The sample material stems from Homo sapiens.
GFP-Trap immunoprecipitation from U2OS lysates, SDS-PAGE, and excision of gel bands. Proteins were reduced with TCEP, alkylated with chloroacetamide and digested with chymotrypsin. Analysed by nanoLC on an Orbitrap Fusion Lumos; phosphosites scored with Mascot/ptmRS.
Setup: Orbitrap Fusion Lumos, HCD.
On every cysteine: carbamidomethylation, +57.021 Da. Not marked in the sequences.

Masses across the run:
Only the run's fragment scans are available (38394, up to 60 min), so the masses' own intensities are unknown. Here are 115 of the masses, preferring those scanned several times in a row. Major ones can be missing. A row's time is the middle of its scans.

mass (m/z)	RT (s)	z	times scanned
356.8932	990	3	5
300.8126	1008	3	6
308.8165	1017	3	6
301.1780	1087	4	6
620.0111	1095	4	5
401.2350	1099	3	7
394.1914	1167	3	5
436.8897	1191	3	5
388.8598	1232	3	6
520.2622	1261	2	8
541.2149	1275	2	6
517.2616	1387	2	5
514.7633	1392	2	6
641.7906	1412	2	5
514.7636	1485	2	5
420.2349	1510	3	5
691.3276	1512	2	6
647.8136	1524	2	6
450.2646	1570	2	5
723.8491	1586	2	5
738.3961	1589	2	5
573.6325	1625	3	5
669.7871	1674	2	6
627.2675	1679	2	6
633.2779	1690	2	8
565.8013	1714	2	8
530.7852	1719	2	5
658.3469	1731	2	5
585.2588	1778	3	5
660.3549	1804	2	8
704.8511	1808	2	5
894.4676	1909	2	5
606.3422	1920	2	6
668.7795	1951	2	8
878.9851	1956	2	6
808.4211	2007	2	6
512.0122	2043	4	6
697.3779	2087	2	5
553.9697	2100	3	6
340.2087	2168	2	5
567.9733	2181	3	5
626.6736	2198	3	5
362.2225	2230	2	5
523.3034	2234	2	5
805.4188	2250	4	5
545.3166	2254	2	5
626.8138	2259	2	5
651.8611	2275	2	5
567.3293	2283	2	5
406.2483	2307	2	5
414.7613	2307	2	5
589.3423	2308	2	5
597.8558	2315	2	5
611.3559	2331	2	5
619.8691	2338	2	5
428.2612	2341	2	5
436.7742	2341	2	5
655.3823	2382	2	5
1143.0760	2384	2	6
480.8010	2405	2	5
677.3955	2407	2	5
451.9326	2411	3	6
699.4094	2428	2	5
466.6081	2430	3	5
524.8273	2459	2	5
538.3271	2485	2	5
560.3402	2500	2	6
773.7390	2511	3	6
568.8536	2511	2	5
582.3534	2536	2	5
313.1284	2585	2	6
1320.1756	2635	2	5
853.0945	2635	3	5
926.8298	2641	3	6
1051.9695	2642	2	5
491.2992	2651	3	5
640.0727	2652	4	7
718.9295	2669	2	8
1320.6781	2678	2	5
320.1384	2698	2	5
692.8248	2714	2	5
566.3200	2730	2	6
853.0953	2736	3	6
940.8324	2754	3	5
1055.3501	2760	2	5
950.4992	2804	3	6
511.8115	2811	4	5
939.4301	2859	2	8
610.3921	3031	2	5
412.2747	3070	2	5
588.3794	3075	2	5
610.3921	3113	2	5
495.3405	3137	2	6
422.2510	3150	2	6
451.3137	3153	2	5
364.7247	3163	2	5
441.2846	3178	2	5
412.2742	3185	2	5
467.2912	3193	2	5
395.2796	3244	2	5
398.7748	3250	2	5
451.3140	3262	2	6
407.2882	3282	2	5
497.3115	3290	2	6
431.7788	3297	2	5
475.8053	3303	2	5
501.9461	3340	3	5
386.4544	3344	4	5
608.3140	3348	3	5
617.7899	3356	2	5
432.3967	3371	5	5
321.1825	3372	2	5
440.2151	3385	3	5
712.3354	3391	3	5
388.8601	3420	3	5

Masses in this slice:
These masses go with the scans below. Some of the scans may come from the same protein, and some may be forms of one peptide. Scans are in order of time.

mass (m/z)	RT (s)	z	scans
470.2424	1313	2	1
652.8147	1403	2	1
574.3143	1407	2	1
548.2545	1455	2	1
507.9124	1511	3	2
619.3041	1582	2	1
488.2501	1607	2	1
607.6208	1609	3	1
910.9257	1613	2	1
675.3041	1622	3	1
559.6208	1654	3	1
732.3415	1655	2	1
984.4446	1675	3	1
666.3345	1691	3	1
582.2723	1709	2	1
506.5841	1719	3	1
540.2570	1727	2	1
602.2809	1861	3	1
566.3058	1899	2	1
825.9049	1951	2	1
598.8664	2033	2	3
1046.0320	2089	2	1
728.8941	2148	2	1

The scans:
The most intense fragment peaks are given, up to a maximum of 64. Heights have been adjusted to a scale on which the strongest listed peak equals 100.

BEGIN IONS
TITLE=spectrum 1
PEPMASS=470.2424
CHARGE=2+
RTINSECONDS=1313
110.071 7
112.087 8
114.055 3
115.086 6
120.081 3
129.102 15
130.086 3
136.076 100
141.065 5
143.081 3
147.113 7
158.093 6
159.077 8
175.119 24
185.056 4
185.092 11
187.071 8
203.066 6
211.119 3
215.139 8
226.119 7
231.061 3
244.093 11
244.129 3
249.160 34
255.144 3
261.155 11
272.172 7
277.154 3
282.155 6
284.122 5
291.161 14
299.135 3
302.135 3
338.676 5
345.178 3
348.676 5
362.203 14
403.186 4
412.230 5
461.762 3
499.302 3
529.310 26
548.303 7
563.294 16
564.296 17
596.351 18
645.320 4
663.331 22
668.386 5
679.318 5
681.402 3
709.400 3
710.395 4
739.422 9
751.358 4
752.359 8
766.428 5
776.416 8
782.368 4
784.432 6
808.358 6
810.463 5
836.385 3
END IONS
Candidate sequences: {"YLDSVTNK": 0.99}
Peaks accounted for: 129.102 = y1-H2O, 130.086 = y1-NH3, 136.076 = immonium Y, 147.113 = y1, 244.129 = y2-NH3, 249.160 = a2, 261.155 = y2, 277.154 = b2, 284.122 = int DSV-H2O, 302.135 = int DSV, 345.178 = y3-NH3, 362.203 = y3, 548.303 = y5, 645.320 = y6-H2O, 663.331 = y6, 776.416 = y7

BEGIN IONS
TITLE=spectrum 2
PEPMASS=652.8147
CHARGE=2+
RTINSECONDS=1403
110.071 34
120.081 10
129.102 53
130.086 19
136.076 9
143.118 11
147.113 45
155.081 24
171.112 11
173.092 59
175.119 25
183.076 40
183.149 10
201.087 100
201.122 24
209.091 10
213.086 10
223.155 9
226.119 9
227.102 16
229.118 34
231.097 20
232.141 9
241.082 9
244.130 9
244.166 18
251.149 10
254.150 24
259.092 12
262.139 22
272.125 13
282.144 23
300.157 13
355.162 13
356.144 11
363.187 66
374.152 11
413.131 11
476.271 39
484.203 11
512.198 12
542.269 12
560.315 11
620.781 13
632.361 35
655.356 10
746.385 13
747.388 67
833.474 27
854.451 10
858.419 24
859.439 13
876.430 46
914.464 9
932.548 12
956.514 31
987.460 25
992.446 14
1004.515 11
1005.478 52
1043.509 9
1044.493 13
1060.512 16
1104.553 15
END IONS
Candidate sequences: {"EAVEEN[+0.9840]GVITDK": 0.99}
Peaks accounted for: 129.102 = y1-H2O, 130.086 = y1-NH3, 143.118 = int AV-CO, 147.113 = y1, 171.112 = int AV, 173.092 = a2, 183.076 = b2-H2O, 201.087 = b2, 201.122 = int VE-CO, 229.118 = int VE, 231.097 = int EE-CO, 241.082 = int EE-H2O, 244.130 = y2-H2O, 259.092 = int EE, 262.139 = y2, 272.125 = int N[+0.9840]GV, 282.144 = b3-H2O, 300.157 = b3, 363.187 = y3, 476.271 = y4, 632.361 = y6, 747.388 = y7, 858.419 = y8-H2O, 876.430 = y8, 987.460 = y9-H2O, 1005.478 = y9

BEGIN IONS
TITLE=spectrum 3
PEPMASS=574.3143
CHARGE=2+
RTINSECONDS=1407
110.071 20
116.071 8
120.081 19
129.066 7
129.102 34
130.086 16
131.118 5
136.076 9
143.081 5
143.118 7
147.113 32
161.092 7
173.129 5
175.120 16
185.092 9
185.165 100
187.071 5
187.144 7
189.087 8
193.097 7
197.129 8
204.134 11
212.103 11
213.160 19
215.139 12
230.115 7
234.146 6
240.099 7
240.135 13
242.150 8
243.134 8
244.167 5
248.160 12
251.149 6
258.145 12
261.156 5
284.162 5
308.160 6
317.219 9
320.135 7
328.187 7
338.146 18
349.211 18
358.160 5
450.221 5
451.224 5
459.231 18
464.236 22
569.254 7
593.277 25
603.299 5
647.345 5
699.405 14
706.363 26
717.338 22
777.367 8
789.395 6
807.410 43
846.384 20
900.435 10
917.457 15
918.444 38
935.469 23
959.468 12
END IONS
Candidate sequences: {"VIQTLEDTTK": 0.99}
Peaks accounted for: 129.102 = y1-H2O, 130.086 = y1-NH3, 147.113 = y1, 185.165 = a2, 187.144 = int TL-CO, 197.129 = int TL-H2O, 212.103 = int QT-H2O, 213.160 = b2, 215.139 = int TL, 230.115 = int QT, 242.150 = int IQ, 243.134 = int LE, 248.160 = y2, 349.211 = y3, 358.160 = int LED, 459.231 = y8-H2O++, 464.236 = y4, 593.277 = y5, 706.363 = y6, 789.395 = y7-H2O, 807.410 = y7, 917.457 = y8-H2O, 918.444 = y8-NH3, 935.469 = y8

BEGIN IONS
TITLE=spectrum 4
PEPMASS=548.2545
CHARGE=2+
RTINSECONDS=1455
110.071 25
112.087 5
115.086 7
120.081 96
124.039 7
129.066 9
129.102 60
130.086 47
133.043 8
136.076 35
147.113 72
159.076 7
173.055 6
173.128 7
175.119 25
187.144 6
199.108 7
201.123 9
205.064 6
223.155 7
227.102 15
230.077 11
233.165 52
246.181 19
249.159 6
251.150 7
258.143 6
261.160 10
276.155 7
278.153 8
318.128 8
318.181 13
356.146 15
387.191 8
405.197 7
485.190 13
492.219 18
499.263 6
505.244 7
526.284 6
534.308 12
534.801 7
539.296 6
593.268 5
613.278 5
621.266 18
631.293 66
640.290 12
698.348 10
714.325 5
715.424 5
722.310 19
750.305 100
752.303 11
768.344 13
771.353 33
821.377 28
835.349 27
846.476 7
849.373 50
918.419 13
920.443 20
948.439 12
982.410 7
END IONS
Candidate sequences: {"LFGM[+15.9949]PEEEK": 0.99}
Peaks accounted for: 120.081 = immonium F, 129.102 = y1-H2O, 130.086 = y1-NH3, 147.113 = y1, 233.165 = a2, 258.143 = y2-H2O, 261.160 = b2, 276.155 = y2, 318.181 = b3, 356.146 = int PEE, 387.191 = y3-H2O, 405.197 = y3, 485.190 = int PEEE, 613.278 = y5-H2O, 631.293 = y5, 714.325 = y6-CH4SO, 771.353 = y7-CH4SO, 835.349 = y7, 918.419 = y8-CH4SO, 982.410 = y8

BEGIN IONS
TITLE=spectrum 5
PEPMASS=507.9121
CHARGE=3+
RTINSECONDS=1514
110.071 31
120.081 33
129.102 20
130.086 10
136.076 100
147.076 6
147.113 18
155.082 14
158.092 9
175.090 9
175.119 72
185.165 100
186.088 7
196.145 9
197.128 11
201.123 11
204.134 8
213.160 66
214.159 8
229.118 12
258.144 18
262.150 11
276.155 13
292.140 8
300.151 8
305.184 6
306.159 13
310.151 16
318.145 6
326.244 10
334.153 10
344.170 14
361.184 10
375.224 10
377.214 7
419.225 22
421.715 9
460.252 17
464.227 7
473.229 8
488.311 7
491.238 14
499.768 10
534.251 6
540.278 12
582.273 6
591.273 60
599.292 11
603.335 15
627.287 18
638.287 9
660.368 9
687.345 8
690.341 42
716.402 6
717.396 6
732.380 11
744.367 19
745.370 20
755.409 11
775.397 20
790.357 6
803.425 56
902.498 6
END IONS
Candidate sequences: {"ATHPGYYEDLVEK": 0.99}
Peaks accounted for: 110.071 = immonium H, 129.102 = y1-H2O, 130.086 = y1-NH3, 136.076 = immonium Y, 147.113 = y1, 155.082 = b2-H2O, 258.144 = y2-H2O, 276.155 = y2, 292.140 = b3-H2O, 310.151 = b3, 318.145 = int PGY, 375.224 = y3, 464.227 = b5, 488.311 = y4, 599.292 = a6, 603.335 = y5, 627.287 = b6, 732.380 = y6, 790.357 = b7
Likely interfering peptide: DGPGFYTTR (2+), giving 175.119 = y1, 377.214 = y3, 540.278 = y4, 687.345 = y5, 744.367 = y6

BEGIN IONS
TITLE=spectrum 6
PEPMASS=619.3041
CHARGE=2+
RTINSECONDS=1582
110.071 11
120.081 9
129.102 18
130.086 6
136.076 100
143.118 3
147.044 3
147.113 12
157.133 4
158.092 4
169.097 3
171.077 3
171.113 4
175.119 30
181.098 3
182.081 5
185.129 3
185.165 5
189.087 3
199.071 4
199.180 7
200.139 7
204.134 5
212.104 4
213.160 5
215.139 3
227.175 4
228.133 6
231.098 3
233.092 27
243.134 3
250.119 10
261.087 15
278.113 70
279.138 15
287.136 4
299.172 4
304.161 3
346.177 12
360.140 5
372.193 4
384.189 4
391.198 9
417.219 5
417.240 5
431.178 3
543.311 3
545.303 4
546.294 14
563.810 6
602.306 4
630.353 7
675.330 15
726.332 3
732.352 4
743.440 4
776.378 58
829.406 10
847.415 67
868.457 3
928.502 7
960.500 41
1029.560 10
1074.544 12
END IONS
Candidate sequences: {"YNLATEEIER": 0.99}
Peaks accounted for: 136.076 = immonium Y, 157.133 = int LA-CO, 158.092 = y1-NH3, 175.119 = y1, 185.129 = int LA, 200.139 = int NL-CO, 215.139 = int EI-CO, 228.133 = int NL, 231.098 = int TE, 243.134 = int EI, 250.119 = a2, 261.087 = b2-NH3, 278.113 = b2, 287.136 = y2-NH3, 299.172 = int NLA, 304.161 = y2, 360.140 = int TEE, 391.198 = b3, 431.178 = int ATEE, 675.330 = y5, 776.378 = y6, 829.406 = y7-H2O, 847.415 = y7, 960.500 = y8, 1074.544 = y9

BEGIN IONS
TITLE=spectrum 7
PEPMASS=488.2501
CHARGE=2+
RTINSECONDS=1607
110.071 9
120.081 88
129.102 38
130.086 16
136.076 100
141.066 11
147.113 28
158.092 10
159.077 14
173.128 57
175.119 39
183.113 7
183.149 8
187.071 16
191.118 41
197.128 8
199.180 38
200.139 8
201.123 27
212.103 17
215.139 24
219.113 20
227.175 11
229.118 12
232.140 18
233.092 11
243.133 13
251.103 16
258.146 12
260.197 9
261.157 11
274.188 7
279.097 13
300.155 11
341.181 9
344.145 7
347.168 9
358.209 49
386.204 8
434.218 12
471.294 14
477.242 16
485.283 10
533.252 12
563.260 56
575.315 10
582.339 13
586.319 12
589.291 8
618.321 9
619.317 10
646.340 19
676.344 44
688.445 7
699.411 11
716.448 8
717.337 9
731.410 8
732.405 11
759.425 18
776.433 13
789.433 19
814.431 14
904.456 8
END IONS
Candidate sequences: {"ADLIEQMR": 0.99}
Peaks accounted for: 158.092 = y1-NH3, 159.077 = a2, 175.119 = y1, 187.071 = b2, 300.155 = b3, 434.218 = y3, 563.260 = y4, 676.344 = y5, 789.433 = y6, 904.456 = y7

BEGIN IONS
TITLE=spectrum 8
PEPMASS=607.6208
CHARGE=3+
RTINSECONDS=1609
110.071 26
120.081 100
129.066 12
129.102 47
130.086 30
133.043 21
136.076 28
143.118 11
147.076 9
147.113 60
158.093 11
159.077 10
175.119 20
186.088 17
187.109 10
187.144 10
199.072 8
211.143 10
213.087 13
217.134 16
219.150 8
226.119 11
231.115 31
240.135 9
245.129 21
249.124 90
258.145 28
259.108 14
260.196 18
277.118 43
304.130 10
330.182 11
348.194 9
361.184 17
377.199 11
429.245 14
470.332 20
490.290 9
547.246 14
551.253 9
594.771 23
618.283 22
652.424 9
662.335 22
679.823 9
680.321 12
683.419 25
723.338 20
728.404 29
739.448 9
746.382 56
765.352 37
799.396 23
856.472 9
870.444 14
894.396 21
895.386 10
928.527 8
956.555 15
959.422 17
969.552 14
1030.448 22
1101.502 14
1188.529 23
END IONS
Candidate sequences: {"EFVSGLSAACHGDLTEK": 0.99}
Peaks accounted for: 110.071 = immonium H, 120.081 = immonium F, 129.102 = y1-H2O, 130.086 = y1-NH3, 133.043 = immonium C(cam), 147.113 = y1, 159.077 = int SA, 187.109 = int VS, 249.124 = a2, 258.145 = y2-H2O, 259.108 = b2-H2O, 277.118 = b2, 348.194 = a3, 377.199 = y3, 490.290 = y4, 551.253 = y10++, 594.771 = y11++, 662.335 = y6, 679.823 = y13++, 680.321 = y13++ isotope, 723.338 = y14++, 799.396 = y7, 959.422 = y8, 1101.502 = y10, 1188.529 = y11

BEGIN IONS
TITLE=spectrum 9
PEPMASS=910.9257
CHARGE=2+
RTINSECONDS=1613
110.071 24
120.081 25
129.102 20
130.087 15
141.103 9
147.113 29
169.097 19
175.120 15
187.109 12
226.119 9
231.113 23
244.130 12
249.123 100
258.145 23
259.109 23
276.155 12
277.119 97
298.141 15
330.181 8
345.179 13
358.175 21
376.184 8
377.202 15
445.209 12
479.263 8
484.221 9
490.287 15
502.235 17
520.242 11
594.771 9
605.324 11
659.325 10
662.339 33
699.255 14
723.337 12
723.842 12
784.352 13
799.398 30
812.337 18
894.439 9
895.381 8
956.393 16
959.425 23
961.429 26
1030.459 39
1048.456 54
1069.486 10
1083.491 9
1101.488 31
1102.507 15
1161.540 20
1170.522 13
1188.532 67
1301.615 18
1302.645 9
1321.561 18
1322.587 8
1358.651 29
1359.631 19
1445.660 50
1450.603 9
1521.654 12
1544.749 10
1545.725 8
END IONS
Same neutral mass as scan 8, in a different charge state and at about the same time. Shared peaks include scan 8's y4, y6, y7, y8, y10, y11, y11++ and y14++.
Candidate sequences: {"EFVSGLSAACHGDLTEK": 0.99}
Peaks accounted for: 110.071 = immonium H, 120.081 = immonium F, 129.102 = y1-H2O, 130.087 = y1-NH3, 147.113 = y1, 169.097 = int VS-H2O, 187.109 = int VS, 226.119 = int VSG-H2O, 244.130 = int VSG, 249.123 = a2, 258.145 = y2-H2O, 259.109 = b2-H2O, 276.155 = y2, 277.119 = b2, 345.179 = int SGLS, 358.175 = b3-H2O, 376.184 = b3, 377.202 = y3, 445.209 = b4-H2O, 490.287 = y4, 502.235 = b5-H2O, 520.242 = b5, 594.771 = y11++, 605.324 = y5, 662.339 = y6, 723.337 = y14++, 723.842 = y14++ isotope, 799.398 = y7, 959.425 = y8, 1030.459 = y9, 1083.491 = y10-H2O, 1101.488 = y10, 1170.522 = y11-H2O, 1188.532 = y11, 1301.615 = y12, 1358.651 = y13, 1445.660 = y14, 1544.749 = y15, 1545.725 = b15

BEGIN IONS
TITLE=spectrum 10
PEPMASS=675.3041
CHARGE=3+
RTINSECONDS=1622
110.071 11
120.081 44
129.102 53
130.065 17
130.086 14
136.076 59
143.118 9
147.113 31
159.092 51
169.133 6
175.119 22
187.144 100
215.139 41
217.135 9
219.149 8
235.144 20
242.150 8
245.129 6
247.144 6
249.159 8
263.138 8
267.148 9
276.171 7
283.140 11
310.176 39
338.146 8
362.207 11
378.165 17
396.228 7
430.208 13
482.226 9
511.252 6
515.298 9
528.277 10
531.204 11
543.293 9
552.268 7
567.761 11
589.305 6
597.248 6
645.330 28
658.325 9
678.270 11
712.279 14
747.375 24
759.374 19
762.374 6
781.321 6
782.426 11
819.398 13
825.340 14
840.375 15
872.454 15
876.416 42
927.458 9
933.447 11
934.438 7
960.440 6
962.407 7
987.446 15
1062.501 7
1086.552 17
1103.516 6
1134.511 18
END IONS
Candidate sequences: {"AEHLTSCYWGGSSNALDR": 0.90}
Peaks accounted for: 110.071 = immonium H, 136.076 = immonium Y, 159.092 = immonium W, 175.119 = y1, 338.146 = b3, 658.325 = y6-NH3, 762.374 = y7, 781.321 = b7-H2O, 819.398 = y8, 876.416 = y9, 962.407 = b8, 1062.501 = y10

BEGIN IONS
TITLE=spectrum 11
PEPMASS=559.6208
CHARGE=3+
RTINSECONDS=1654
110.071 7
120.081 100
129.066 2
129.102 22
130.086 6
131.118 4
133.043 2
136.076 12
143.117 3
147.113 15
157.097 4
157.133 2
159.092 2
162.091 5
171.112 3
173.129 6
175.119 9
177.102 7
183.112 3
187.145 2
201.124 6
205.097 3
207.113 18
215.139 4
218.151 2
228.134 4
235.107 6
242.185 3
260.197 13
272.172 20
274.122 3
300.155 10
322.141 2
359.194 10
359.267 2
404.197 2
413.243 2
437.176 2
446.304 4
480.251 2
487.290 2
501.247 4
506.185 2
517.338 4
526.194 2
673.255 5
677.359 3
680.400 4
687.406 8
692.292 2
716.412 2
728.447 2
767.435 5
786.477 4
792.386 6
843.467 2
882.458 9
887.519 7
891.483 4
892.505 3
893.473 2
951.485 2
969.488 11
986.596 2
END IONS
Candidate sequences: {"QGADDGFVTVSLKPDK": 0.90}
Peaks accounted for: 120.081 = immonium F, 129.102 = y1-H2O, 130.086 = y1-NH3, 147.113 = y1, 359.194 = y3, 487.290 = y4, 526.194 = b6-H2O, 673.255 = b7-H2O, 687.406 = y6, 786.477 = y7, 887.519 = y8, 986.596 = y9
Likely interfering peptide: FSDSYASVIK (2+), giving 235.107 = b2, 260.197 = y2, 359.267 = y3, 517.338 = y5, 680.400 = y6, 767.435 = y7, 882.458 = y8, 969.488 = y9

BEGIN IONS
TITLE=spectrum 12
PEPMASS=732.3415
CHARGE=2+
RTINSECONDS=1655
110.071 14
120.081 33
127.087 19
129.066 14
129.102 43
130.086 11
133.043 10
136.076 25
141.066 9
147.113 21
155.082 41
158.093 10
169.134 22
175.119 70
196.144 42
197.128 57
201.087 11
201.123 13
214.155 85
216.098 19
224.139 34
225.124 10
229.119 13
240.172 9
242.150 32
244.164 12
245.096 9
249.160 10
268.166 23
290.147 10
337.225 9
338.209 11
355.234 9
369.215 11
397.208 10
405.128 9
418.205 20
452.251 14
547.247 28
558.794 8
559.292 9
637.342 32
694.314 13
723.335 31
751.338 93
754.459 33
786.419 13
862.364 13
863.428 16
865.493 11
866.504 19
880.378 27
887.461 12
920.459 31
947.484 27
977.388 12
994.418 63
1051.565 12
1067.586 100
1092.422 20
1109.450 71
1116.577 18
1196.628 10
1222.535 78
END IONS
Candidate sequences: {"QLLDNEGFEQDR": 0.99}
Peaks accounted for: 120.081 = immonium F, 158.093 = y1-NH3, 175.119 = y1, 201.123 = int LD-CO, 214.155 = a2, 224.139 = b2-H2O, 225.124 = b2-NH3, 229.119 = int LD, 242.150 = b2, 290.147 = y2, 337.225 = b3-H2O, 338.209 = b3-NH3, 355.234 = b3, 418.205 = y3, 452.251 = b4-H2O, 547.247 = y4, 694.314 = y5, 723.335 = p-H2O++, 751.338 = y6, 862.364 = y7-H2O, 880.378 = y7, 977.388 = y8-NH3, 994.418 = y8, 1092.422 = y9-NH3, 1109.450 = y9, 1222.535 = y10

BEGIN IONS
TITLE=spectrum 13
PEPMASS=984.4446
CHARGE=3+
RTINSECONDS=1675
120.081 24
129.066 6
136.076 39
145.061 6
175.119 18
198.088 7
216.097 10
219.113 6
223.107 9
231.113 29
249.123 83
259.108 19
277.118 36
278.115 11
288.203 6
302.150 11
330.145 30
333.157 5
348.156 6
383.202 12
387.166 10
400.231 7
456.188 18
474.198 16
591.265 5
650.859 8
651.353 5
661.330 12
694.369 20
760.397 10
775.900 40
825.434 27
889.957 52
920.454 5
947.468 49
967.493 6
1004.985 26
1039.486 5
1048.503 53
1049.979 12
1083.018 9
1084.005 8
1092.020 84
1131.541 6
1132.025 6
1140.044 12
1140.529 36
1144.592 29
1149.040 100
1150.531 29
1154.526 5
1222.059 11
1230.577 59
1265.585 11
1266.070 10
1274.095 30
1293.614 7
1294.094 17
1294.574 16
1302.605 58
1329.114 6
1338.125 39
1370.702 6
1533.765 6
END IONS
Candidate sequences: {"EFAGSYNSSDDEVYSRPSSLVSSSPQR": 0.99}
Peaks accounted for: 120.081 = immonium F, 129.066 = int AG, 136.076 = immonium Y, 145.061 = int GS, 175.119 = y1, 198.088 = int AGS-H2O, 216.097 = int AGS, 219.113 = int FA, 249.123 = a2, 259.108 = b2-H2O, 277.118 = b2, 278.115 = int YN, 330.145 = b3-H2O, 348.156 = b3, 383.202 = y3-NH3, 387.166 = b4-H2O, 400.231 = y3, 474.198 = b5-H2O, 650.859 = y12++, 661.330 = y6, 694.369 = y13++, 760.397 = y7, 775.900 = y14++, 825.434 = y15++, 889.957 = y16++, 947.468 = y17++, 1004.985 = y18++, 1039.486 = y19-H2O++, 1048.503 = y19++, 1083.018 = y20-H2O++, 1092.020 = y20++, 1140.044 = y21-H2O++, 1140.529 = y21-NH3++, 1144.592 = y11, 1149.040 = y21++, 1222.059 = y22-NH3++, 1230.577 = y22++, 1265.585 = y23-NH3++, 1274.095 = y23++, 1293.614 = y24-H2O++, 1294.094 = y24-NH3++, 1302.605 = y24++, 1329.114 = y25-H2O++, 1338.125 = y25++, 1370.702 = y13-NH3, 1533.765 = y14-NH3

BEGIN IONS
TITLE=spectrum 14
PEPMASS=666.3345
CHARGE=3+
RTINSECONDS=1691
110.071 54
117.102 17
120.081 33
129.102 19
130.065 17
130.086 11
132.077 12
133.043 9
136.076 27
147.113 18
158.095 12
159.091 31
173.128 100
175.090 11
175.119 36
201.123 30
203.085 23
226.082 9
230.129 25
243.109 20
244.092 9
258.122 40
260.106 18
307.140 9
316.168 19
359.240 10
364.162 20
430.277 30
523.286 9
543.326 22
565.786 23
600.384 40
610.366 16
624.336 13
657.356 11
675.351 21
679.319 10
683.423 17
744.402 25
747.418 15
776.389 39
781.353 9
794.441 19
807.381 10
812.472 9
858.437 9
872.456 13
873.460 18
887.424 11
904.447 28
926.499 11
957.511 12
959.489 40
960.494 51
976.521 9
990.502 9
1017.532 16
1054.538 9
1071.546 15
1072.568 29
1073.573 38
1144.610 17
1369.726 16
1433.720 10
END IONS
Candidate sequences: {"SLPEHPAFQNEM[+15.9949]GIAALR": 0.90}
Peaks accounted for: 110.071 = immonium H, 120.081 = immonium F, 158.095 = y1-NH3, 173.128 = a2, 175.119 = y1, 201.123 = b2, 359.240 = y3, 364.162 = int PEH, 430.277 = y4, 600.384 = y6, 679.319 = int PEHPAF, 683.423 = y7-CH4SO, 747.418 = y7, 926.499 = y9-CH4SO, 990.502 = y9, 1369.726 = y13-CH4SO, 1433.720 = y13

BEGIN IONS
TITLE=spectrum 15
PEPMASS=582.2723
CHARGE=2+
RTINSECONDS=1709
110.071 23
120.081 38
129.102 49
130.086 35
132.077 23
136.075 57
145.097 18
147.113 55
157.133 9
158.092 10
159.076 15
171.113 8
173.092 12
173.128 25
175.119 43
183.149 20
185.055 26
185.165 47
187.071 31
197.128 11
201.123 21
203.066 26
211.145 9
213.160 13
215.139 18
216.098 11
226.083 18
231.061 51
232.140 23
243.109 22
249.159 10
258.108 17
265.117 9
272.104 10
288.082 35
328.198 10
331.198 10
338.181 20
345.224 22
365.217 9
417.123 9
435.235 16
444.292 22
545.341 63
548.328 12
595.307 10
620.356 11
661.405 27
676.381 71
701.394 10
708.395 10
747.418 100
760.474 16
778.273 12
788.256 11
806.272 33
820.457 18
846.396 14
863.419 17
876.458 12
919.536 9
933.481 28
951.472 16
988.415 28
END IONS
Candidate sequences: {"DDGEAMTVLGR": 0.99}
Peaks accounted for: 158.092 = y1-NH3, 175.119 = y1, 203.066 = a2, 231.061 = b2, 232.140 = y2, 258.108 = int GEA, 288.082 = b3, 328.198 = y3-NH3, 345.224 = y3, 417.123 = b4, 444.292 = y4, 545.341 = y5, 676.381 = y6, 747.418 = y7, 876.458 = y8, 933.481 = y9

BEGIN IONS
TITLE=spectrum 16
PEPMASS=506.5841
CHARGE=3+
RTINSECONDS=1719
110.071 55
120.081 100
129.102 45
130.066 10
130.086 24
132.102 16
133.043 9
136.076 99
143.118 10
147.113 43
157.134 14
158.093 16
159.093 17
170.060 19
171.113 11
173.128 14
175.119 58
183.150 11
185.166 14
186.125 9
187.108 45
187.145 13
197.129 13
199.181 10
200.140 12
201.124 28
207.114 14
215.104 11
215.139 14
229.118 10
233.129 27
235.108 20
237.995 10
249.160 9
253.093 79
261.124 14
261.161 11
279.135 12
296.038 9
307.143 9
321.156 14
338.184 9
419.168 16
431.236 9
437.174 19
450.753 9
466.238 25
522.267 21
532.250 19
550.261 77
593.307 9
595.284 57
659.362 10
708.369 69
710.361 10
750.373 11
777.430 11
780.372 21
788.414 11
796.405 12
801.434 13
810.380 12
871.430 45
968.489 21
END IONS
Candidate sequences: {"HDPSLPYLEQYR": 0.99}
Peaks accounted for: 110.071 = immonium H, 136.076 = immonium Y, 158.093 = y1-NH3, 173.128 = int SL-CO, 175.119 = y1, 201.124 = int SL, 233.129 = int PY-CO, 253.093 = b2, 261.124 = int PY, 321.156 = y2-NH3, 338.184 = y2, 419.168 = b4-H2O, 437.174 = b4, 466.238 = y3, 522.267 = a5, 532.250 = b5-H2O, 550.261 = b5, 595.284 = y4, 708.369 = y5, 810.380 = b7, 871.430 = y6, 968.489 = y7

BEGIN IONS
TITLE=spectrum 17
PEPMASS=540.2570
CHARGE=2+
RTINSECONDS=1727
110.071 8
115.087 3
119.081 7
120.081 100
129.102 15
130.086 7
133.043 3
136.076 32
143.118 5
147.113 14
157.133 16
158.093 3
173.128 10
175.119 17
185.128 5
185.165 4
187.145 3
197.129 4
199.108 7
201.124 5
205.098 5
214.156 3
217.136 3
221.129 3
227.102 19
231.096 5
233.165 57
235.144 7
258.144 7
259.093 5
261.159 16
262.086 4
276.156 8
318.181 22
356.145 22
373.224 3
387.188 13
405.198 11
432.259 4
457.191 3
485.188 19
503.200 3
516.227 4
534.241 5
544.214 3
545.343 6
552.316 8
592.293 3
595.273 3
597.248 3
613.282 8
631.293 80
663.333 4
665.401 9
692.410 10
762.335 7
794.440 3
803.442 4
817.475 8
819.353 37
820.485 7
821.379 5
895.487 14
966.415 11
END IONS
Against scan 4, the neutral mass is about 16.00 Da lighter. The peaks in common include that scan's b2, b3, y1, y2, y3 and y5. Shifted by that mass: that scan's y7 to 819.353, y8 to 966.415.
Candidate sequences: {"LFGMPEEEK": 0.99}
Peaks accounted for: 120.081 = immonium F, 129.102 = y1-H2O, 130.086 = y1-NH3, 147.113 = y1, 199.108 = int PE-CO, 205.098 = int FG, 227.102 = int PE, 231.096 = int EE-CO, 233.165 = a2, 258.144 = y2-H2O, 259.093 = int EE, 261.159 = b2, 276.156 = y2, 318.181 = b3, 356.145 = int PEE, 387.188 = y3-H2O, 405.198 = y3, 485.188 = int PEEE, 516.227 = y4-H2O, 534.241 = y4, 613.282 = y5-H2O, 631.293 = y5, 762.335 = y6, 819.353 = y7, 966.415 = y8

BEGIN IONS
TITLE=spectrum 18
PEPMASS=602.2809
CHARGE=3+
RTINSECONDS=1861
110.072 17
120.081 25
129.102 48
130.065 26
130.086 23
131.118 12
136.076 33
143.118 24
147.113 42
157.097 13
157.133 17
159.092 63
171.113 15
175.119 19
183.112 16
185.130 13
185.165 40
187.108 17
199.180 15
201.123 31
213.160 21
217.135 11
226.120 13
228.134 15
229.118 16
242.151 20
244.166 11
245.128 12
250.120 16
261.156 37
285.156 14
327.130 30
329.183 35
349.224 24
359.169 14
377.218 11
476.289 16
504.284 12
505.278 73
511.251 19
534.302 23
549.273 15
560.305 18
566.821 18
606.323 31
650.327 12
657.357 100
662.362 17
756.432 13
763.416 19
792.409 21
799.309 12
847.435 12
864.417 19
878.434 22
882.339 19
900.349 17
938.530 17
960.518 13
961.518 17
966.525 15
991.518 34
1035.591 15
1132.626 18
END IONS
Candidate sequences: {"LDGHTDCTLWTPFNK": 0.99}
Peaks accounted for: 110.072 = immonium H, 120.081 = immonium F, 129.102 = y1-H2O, 130.086 = y1-NH3, 147.113 = y1, 159.092 = immonium W, 201.123 = a2, 229.118 = b2, 261.156 = y2, 359.169 = int PFN, 505.278 = y4, 606.323 = y5, 792.409 = y6, 799.309 = b7, 882.339 = b8-H2O, 900.349 = b8

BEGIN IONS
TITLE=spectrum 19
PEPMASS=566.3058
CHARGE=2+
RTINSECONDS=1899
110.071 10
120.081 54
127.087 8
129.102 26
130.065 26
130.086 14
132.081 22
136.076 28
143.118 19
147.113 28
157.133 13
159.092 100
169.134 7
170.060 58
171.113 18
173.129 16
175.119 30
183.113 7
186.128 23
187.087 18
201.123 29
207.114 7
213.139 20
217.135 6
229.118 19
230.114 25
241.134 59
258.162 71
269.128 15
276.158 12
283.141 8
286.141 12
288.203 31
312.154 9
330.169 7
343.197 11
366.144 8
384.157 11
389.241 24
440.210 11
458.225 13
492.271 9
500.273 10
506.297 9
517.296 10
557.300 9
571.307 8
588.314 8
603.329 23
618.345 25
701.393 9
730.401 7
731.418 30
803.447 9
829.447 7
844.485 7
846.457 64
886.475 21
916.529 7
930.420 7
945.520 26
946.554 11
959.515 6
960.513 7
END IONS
Candidate sequences: {"WVDITQLEK": 0.99}
Peaks accounted for: 129.102 = y1-H2O, 130.086 = y1-NH3, 147.113 = y1, 159.092 = immonium W, 258.162 = a2, 276.158 = y2, 312.154 = int DIT-H2O, 330.169 = int DIT, 343.197 = int ITQ, 389.241 = y3, 458.225 = int DITQ, 500.273 = y4-NH3, 517.296 = y4, 557.300 = p-H2O++, 618.345 = y5, 731.418 = y6, 846.457 = y7, 945.520 = y8

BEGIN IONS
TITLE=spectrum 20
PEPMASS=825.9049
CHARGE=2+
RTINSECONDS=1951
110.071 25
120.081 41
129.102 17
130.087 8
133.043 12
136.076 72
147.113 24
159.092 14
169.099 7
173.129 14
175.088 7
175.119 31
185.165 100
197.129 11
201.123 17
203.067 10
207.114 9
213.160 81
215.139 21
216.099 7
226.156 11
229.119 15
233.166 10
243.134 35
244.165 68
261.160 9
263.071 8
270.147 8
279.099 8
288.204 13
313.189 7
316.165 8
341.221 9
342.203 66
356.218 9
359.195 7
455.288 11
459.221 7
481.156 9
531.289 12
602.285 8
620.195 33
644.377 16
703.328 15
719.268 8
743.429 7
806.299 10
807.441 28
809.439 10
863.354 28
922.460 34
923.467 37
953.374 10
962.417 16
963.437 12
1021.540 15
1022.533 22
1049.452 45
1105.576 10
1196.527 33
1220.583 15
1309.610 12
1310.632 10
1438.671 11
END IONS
Candidate sequences: {"VIELFSVCTNEDPK": 0.99}
Peaks accounted for: 120.081 = immonium F, 129.102 = y1-H2O, 130.087 = y1-NH3, 133.043 = immonium C(cam), 147.113 = y1, 185.165 = a2, 213.160 = b2, 215.139 = int IE-CO, 216.099 = int TN, 226.156 = y2-H2O, 233.166 = int LF-CO, 243.134 = int IE, 244.165 = y2, 261.160 = int LF, 342.203 = b3, 356.218 = int IEL, 359.195 = y3, 455.288 = b4, 602.285 = y5, 703.328 = y6, 863.354 = y7, 962.417 = y8, 1049.452 = y9, 1196.527 = y10, 1309.610 = y11, 1438.671 = y12
Likely interfering peptide: SDYDM[+15.9949]VDYLNELR (2+), giving 175.119 = y1, 203.067 = b2, 288.204 = y2, 481.156 = b4, 531.289 = y4, 644.377 = y5, 807.441 = y6, 922.460 = y7

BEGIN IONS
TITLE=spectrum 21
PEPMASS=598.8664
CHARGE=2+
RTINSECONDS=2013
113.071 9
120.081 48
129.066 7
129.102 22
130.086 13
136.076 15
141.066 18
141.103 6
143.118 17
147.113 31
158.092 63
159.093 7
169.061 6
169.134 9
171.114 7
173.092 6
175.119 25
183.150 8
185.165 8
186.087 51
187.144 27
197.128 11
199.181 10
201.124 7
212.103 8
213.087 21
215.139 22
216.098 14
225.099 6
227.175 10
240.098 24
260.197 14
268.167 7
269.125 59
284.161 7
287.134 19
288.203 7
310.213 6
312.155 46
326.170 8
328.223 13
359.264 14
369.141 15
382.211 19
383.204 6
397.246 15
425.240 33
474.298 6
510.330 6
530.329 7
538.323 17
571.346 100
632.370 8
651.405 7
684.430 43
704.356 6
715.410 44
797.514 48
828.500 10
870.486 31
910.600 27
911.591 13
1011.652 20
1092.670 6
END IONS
Candidate sequences: {"NATLLLPDVIK": 0.99}
Peaks accounted for: 129.102 = y1-H2O, 130.086 = y1-NH3, 147.113 = y1, 158.092 = a2, 169.061 = b2-NH3, 173.092 = int AT, 186.087 = b2, 187.144 = int TL-CO, 197.128 = int TL-H2O, 199.181 = int LL-CO, 213.087 = int PD, 215.139 = int TL, 227.175 = int LL, 260.197 = y2, 269.125 = b3-H2O, 287.134 = b3, 310.213 = int TLL-H2O, 312.155 = int PDV, 326.170 = int LPD, 328.223 = int TLL, 359.264 = y3, 382.211 = b4-H2O, 425.240 = int LPDV, 474.298 = y4, 571.346 = y5, 684.430 = y6, 797.514 = y7, 910.600 = y8, 1011.652 = y9

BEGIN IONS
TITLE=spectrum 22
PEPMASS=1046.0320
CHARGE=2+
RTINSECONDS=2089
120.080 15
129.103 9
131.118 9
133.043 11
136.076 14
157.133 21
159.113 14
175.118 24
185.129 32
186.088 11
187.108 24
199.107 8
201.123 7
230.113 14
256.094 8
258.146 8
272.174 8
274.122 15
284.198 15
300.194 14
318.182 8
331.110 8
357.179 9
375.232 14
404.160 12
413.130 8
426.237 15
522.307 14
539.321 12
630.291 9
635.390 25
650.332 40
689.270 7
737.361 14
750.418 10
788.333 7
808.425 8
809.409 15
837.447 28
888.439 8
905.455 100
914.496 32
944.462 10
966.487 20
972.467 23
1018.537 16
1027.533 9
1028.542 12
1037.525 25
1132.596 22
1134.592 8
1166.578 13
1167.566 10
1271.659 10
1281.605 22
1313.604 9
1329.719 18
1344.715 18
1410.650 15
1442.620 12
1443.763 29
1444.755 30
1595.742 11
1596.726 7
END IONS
Candidate sequences: {"SVLCSTPTINIPASPFMQK": 0.90}
Peaks accounted for: 120.080 = immonium F, 129.103 = y1-H2O, 133.043 = immonium C(cam), 159.113 = a2, 187.108 = b2, 258.146 = y2-NH3, 300.194 = b3, 426.237 = int PTIN, 539.321 = int PTINI, 630.291 = b6-H2O, 650.332 = y5, 737.361 = y6, 905.455 = y8, 944.462 = y17-NH3++, 1018.537 = y9, 1037.525 = p-NH3++, 1443.763 = y13, 1444.755 = y13 isotope
Likely interfering peptide: ALVLDCHYPEDEVGQEDEAESDIFSIR (3+), giving 175.118 = y1, 185.129 = b2, 284.198 = b3, 375.232 = y3, 522.307 = y4, 635.390 = y5, 750.418 = y6, 837.447 = y7, 966.487 = y8, 1442.620 = b12

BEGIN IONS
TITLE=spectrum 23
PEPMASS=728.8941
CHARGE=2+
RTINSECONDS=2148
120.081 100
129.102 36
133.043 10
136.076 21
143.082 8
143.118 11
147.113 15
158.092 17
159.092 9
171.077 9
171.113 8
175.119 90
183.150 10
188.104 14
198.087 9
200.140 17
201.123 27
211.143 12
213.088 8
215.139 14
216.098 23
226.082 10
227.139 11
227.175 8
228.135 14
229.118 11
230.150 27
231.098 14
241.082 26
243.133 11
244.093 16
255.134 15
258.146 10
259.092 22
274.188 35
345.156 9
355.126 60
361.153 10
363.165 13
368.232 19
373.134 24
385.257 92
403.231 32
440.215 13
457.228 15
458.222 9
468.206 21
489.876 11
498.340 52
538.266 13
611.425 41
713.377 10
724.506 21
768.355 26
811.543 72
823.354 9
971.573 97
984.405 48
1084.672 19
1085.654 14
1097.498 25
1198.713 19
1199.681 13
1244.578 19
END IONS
Candidate sequences: {"EENLCSLIIPLR": 0.99}
Peaks accounted for: 133.043 = immonium C(cam), 158.092 = y1-NH3, 175.119 = y1, 183.150 = int IP-CO, 200.140 = int NL-CO, 201.123 = int SL, 211.143 = int IP, 216.098 = int EN-CO, 226.082 = int EN-H2O, 227.175 = int LI, 228.135 = int NL, 231.098 = a2, 241.082 = b2-H2O, 244.093 = int EN, 259.092 = b2, 355.126 = b3-H2O, 361.153 = int LCS, 368.232 = y3-NH3, 373.134 = b3, 385.257 = y3, 468.206 = b4-H2O, 498.340 = y4, 611.425 = y5, 724.506 = y6, 811.543 = y7, 971.573 = y8, 1198.713 = y10

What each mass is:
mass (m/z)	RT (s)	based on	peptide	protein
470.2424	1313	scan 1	YLDSVTNK	TBC1D9
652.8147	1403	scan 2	EAVEEN[+0.9840]GVITDK	PBK
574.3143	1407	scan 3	VIQTLEDTTK	TBC1D9
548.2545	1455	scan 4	LFGM[+15.9949]PEEEK	TBC1D9
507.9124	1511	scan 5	ATHPGYYEDLVEK	TBC1D9
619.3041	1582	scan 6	YNLATEEIER	TBC1D9
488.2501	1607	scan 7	ADLIEQMR	TBC1D9
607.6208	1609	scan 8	EFVSGLSAACHGDLTEK	TBC1D9
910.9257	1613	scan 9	EFVSGLSAACHGDLTEK	TBC1D9
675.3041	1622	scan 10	AEHLTSCYWGGSSNALDR	TBC1D9
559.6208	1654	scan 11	QGADDGFVTVSLKPDK	TBC1D9
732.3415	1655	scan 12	QLLDNEGFEQDR	TBC1D9
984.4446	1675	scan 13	EFAGSYNSSDDEVYSRPSSLVSSSPQR	TBC1D9
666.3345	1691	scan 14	SLPEHPAFQNEM[+15.9949]GIAALR	TBC1D9
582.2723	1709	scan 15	DDGEAMTVLGR	TBC1D9
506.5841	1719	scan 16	HDPSLPYLEQYR	TBC1D9
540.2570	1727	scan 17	LFGMPEEEK	TBC1D9
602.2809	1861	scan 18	LDGHTDCTLWTPFNK	TBC1D9
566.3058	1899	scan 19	WVDITQLEK	TBC1D9
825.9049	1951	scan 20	VIELFSVCTNEDPK	PBK
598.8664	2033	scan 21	NATLLLPDVIK	TBC1D9
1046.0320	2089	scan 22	SVLCSTPTINIPASPFMQK	PBK
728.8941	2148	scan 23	EENLCSLIIPLR	TBC1D9

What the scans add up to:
- Scans 1, 3, 4, 5, 6, 7, 8, 9, 10, 11, 12, 13, 14, 15, 16, 17, 18, 19, 21 and 23: 18 peptides of TBC1 domain family member 9 (TBC1D9, Q6ZT07). These scans cover residues 151-159, 203-222, 255-266, 307-321, 341-352, 411-437, 536-548, 553-562, 567-584, 726-744, 786-793, 800-809, 836-865, 910-926 and 976-991 of its 1266 residues.
- Scans 2, 20 and 22: 3 peptides of Lymphokine-activated killer T-cell-originated protein kinase (PBK, Q96KB5). These scans cover residues 19-37, 216-227 and 293-306 of its 322 residues.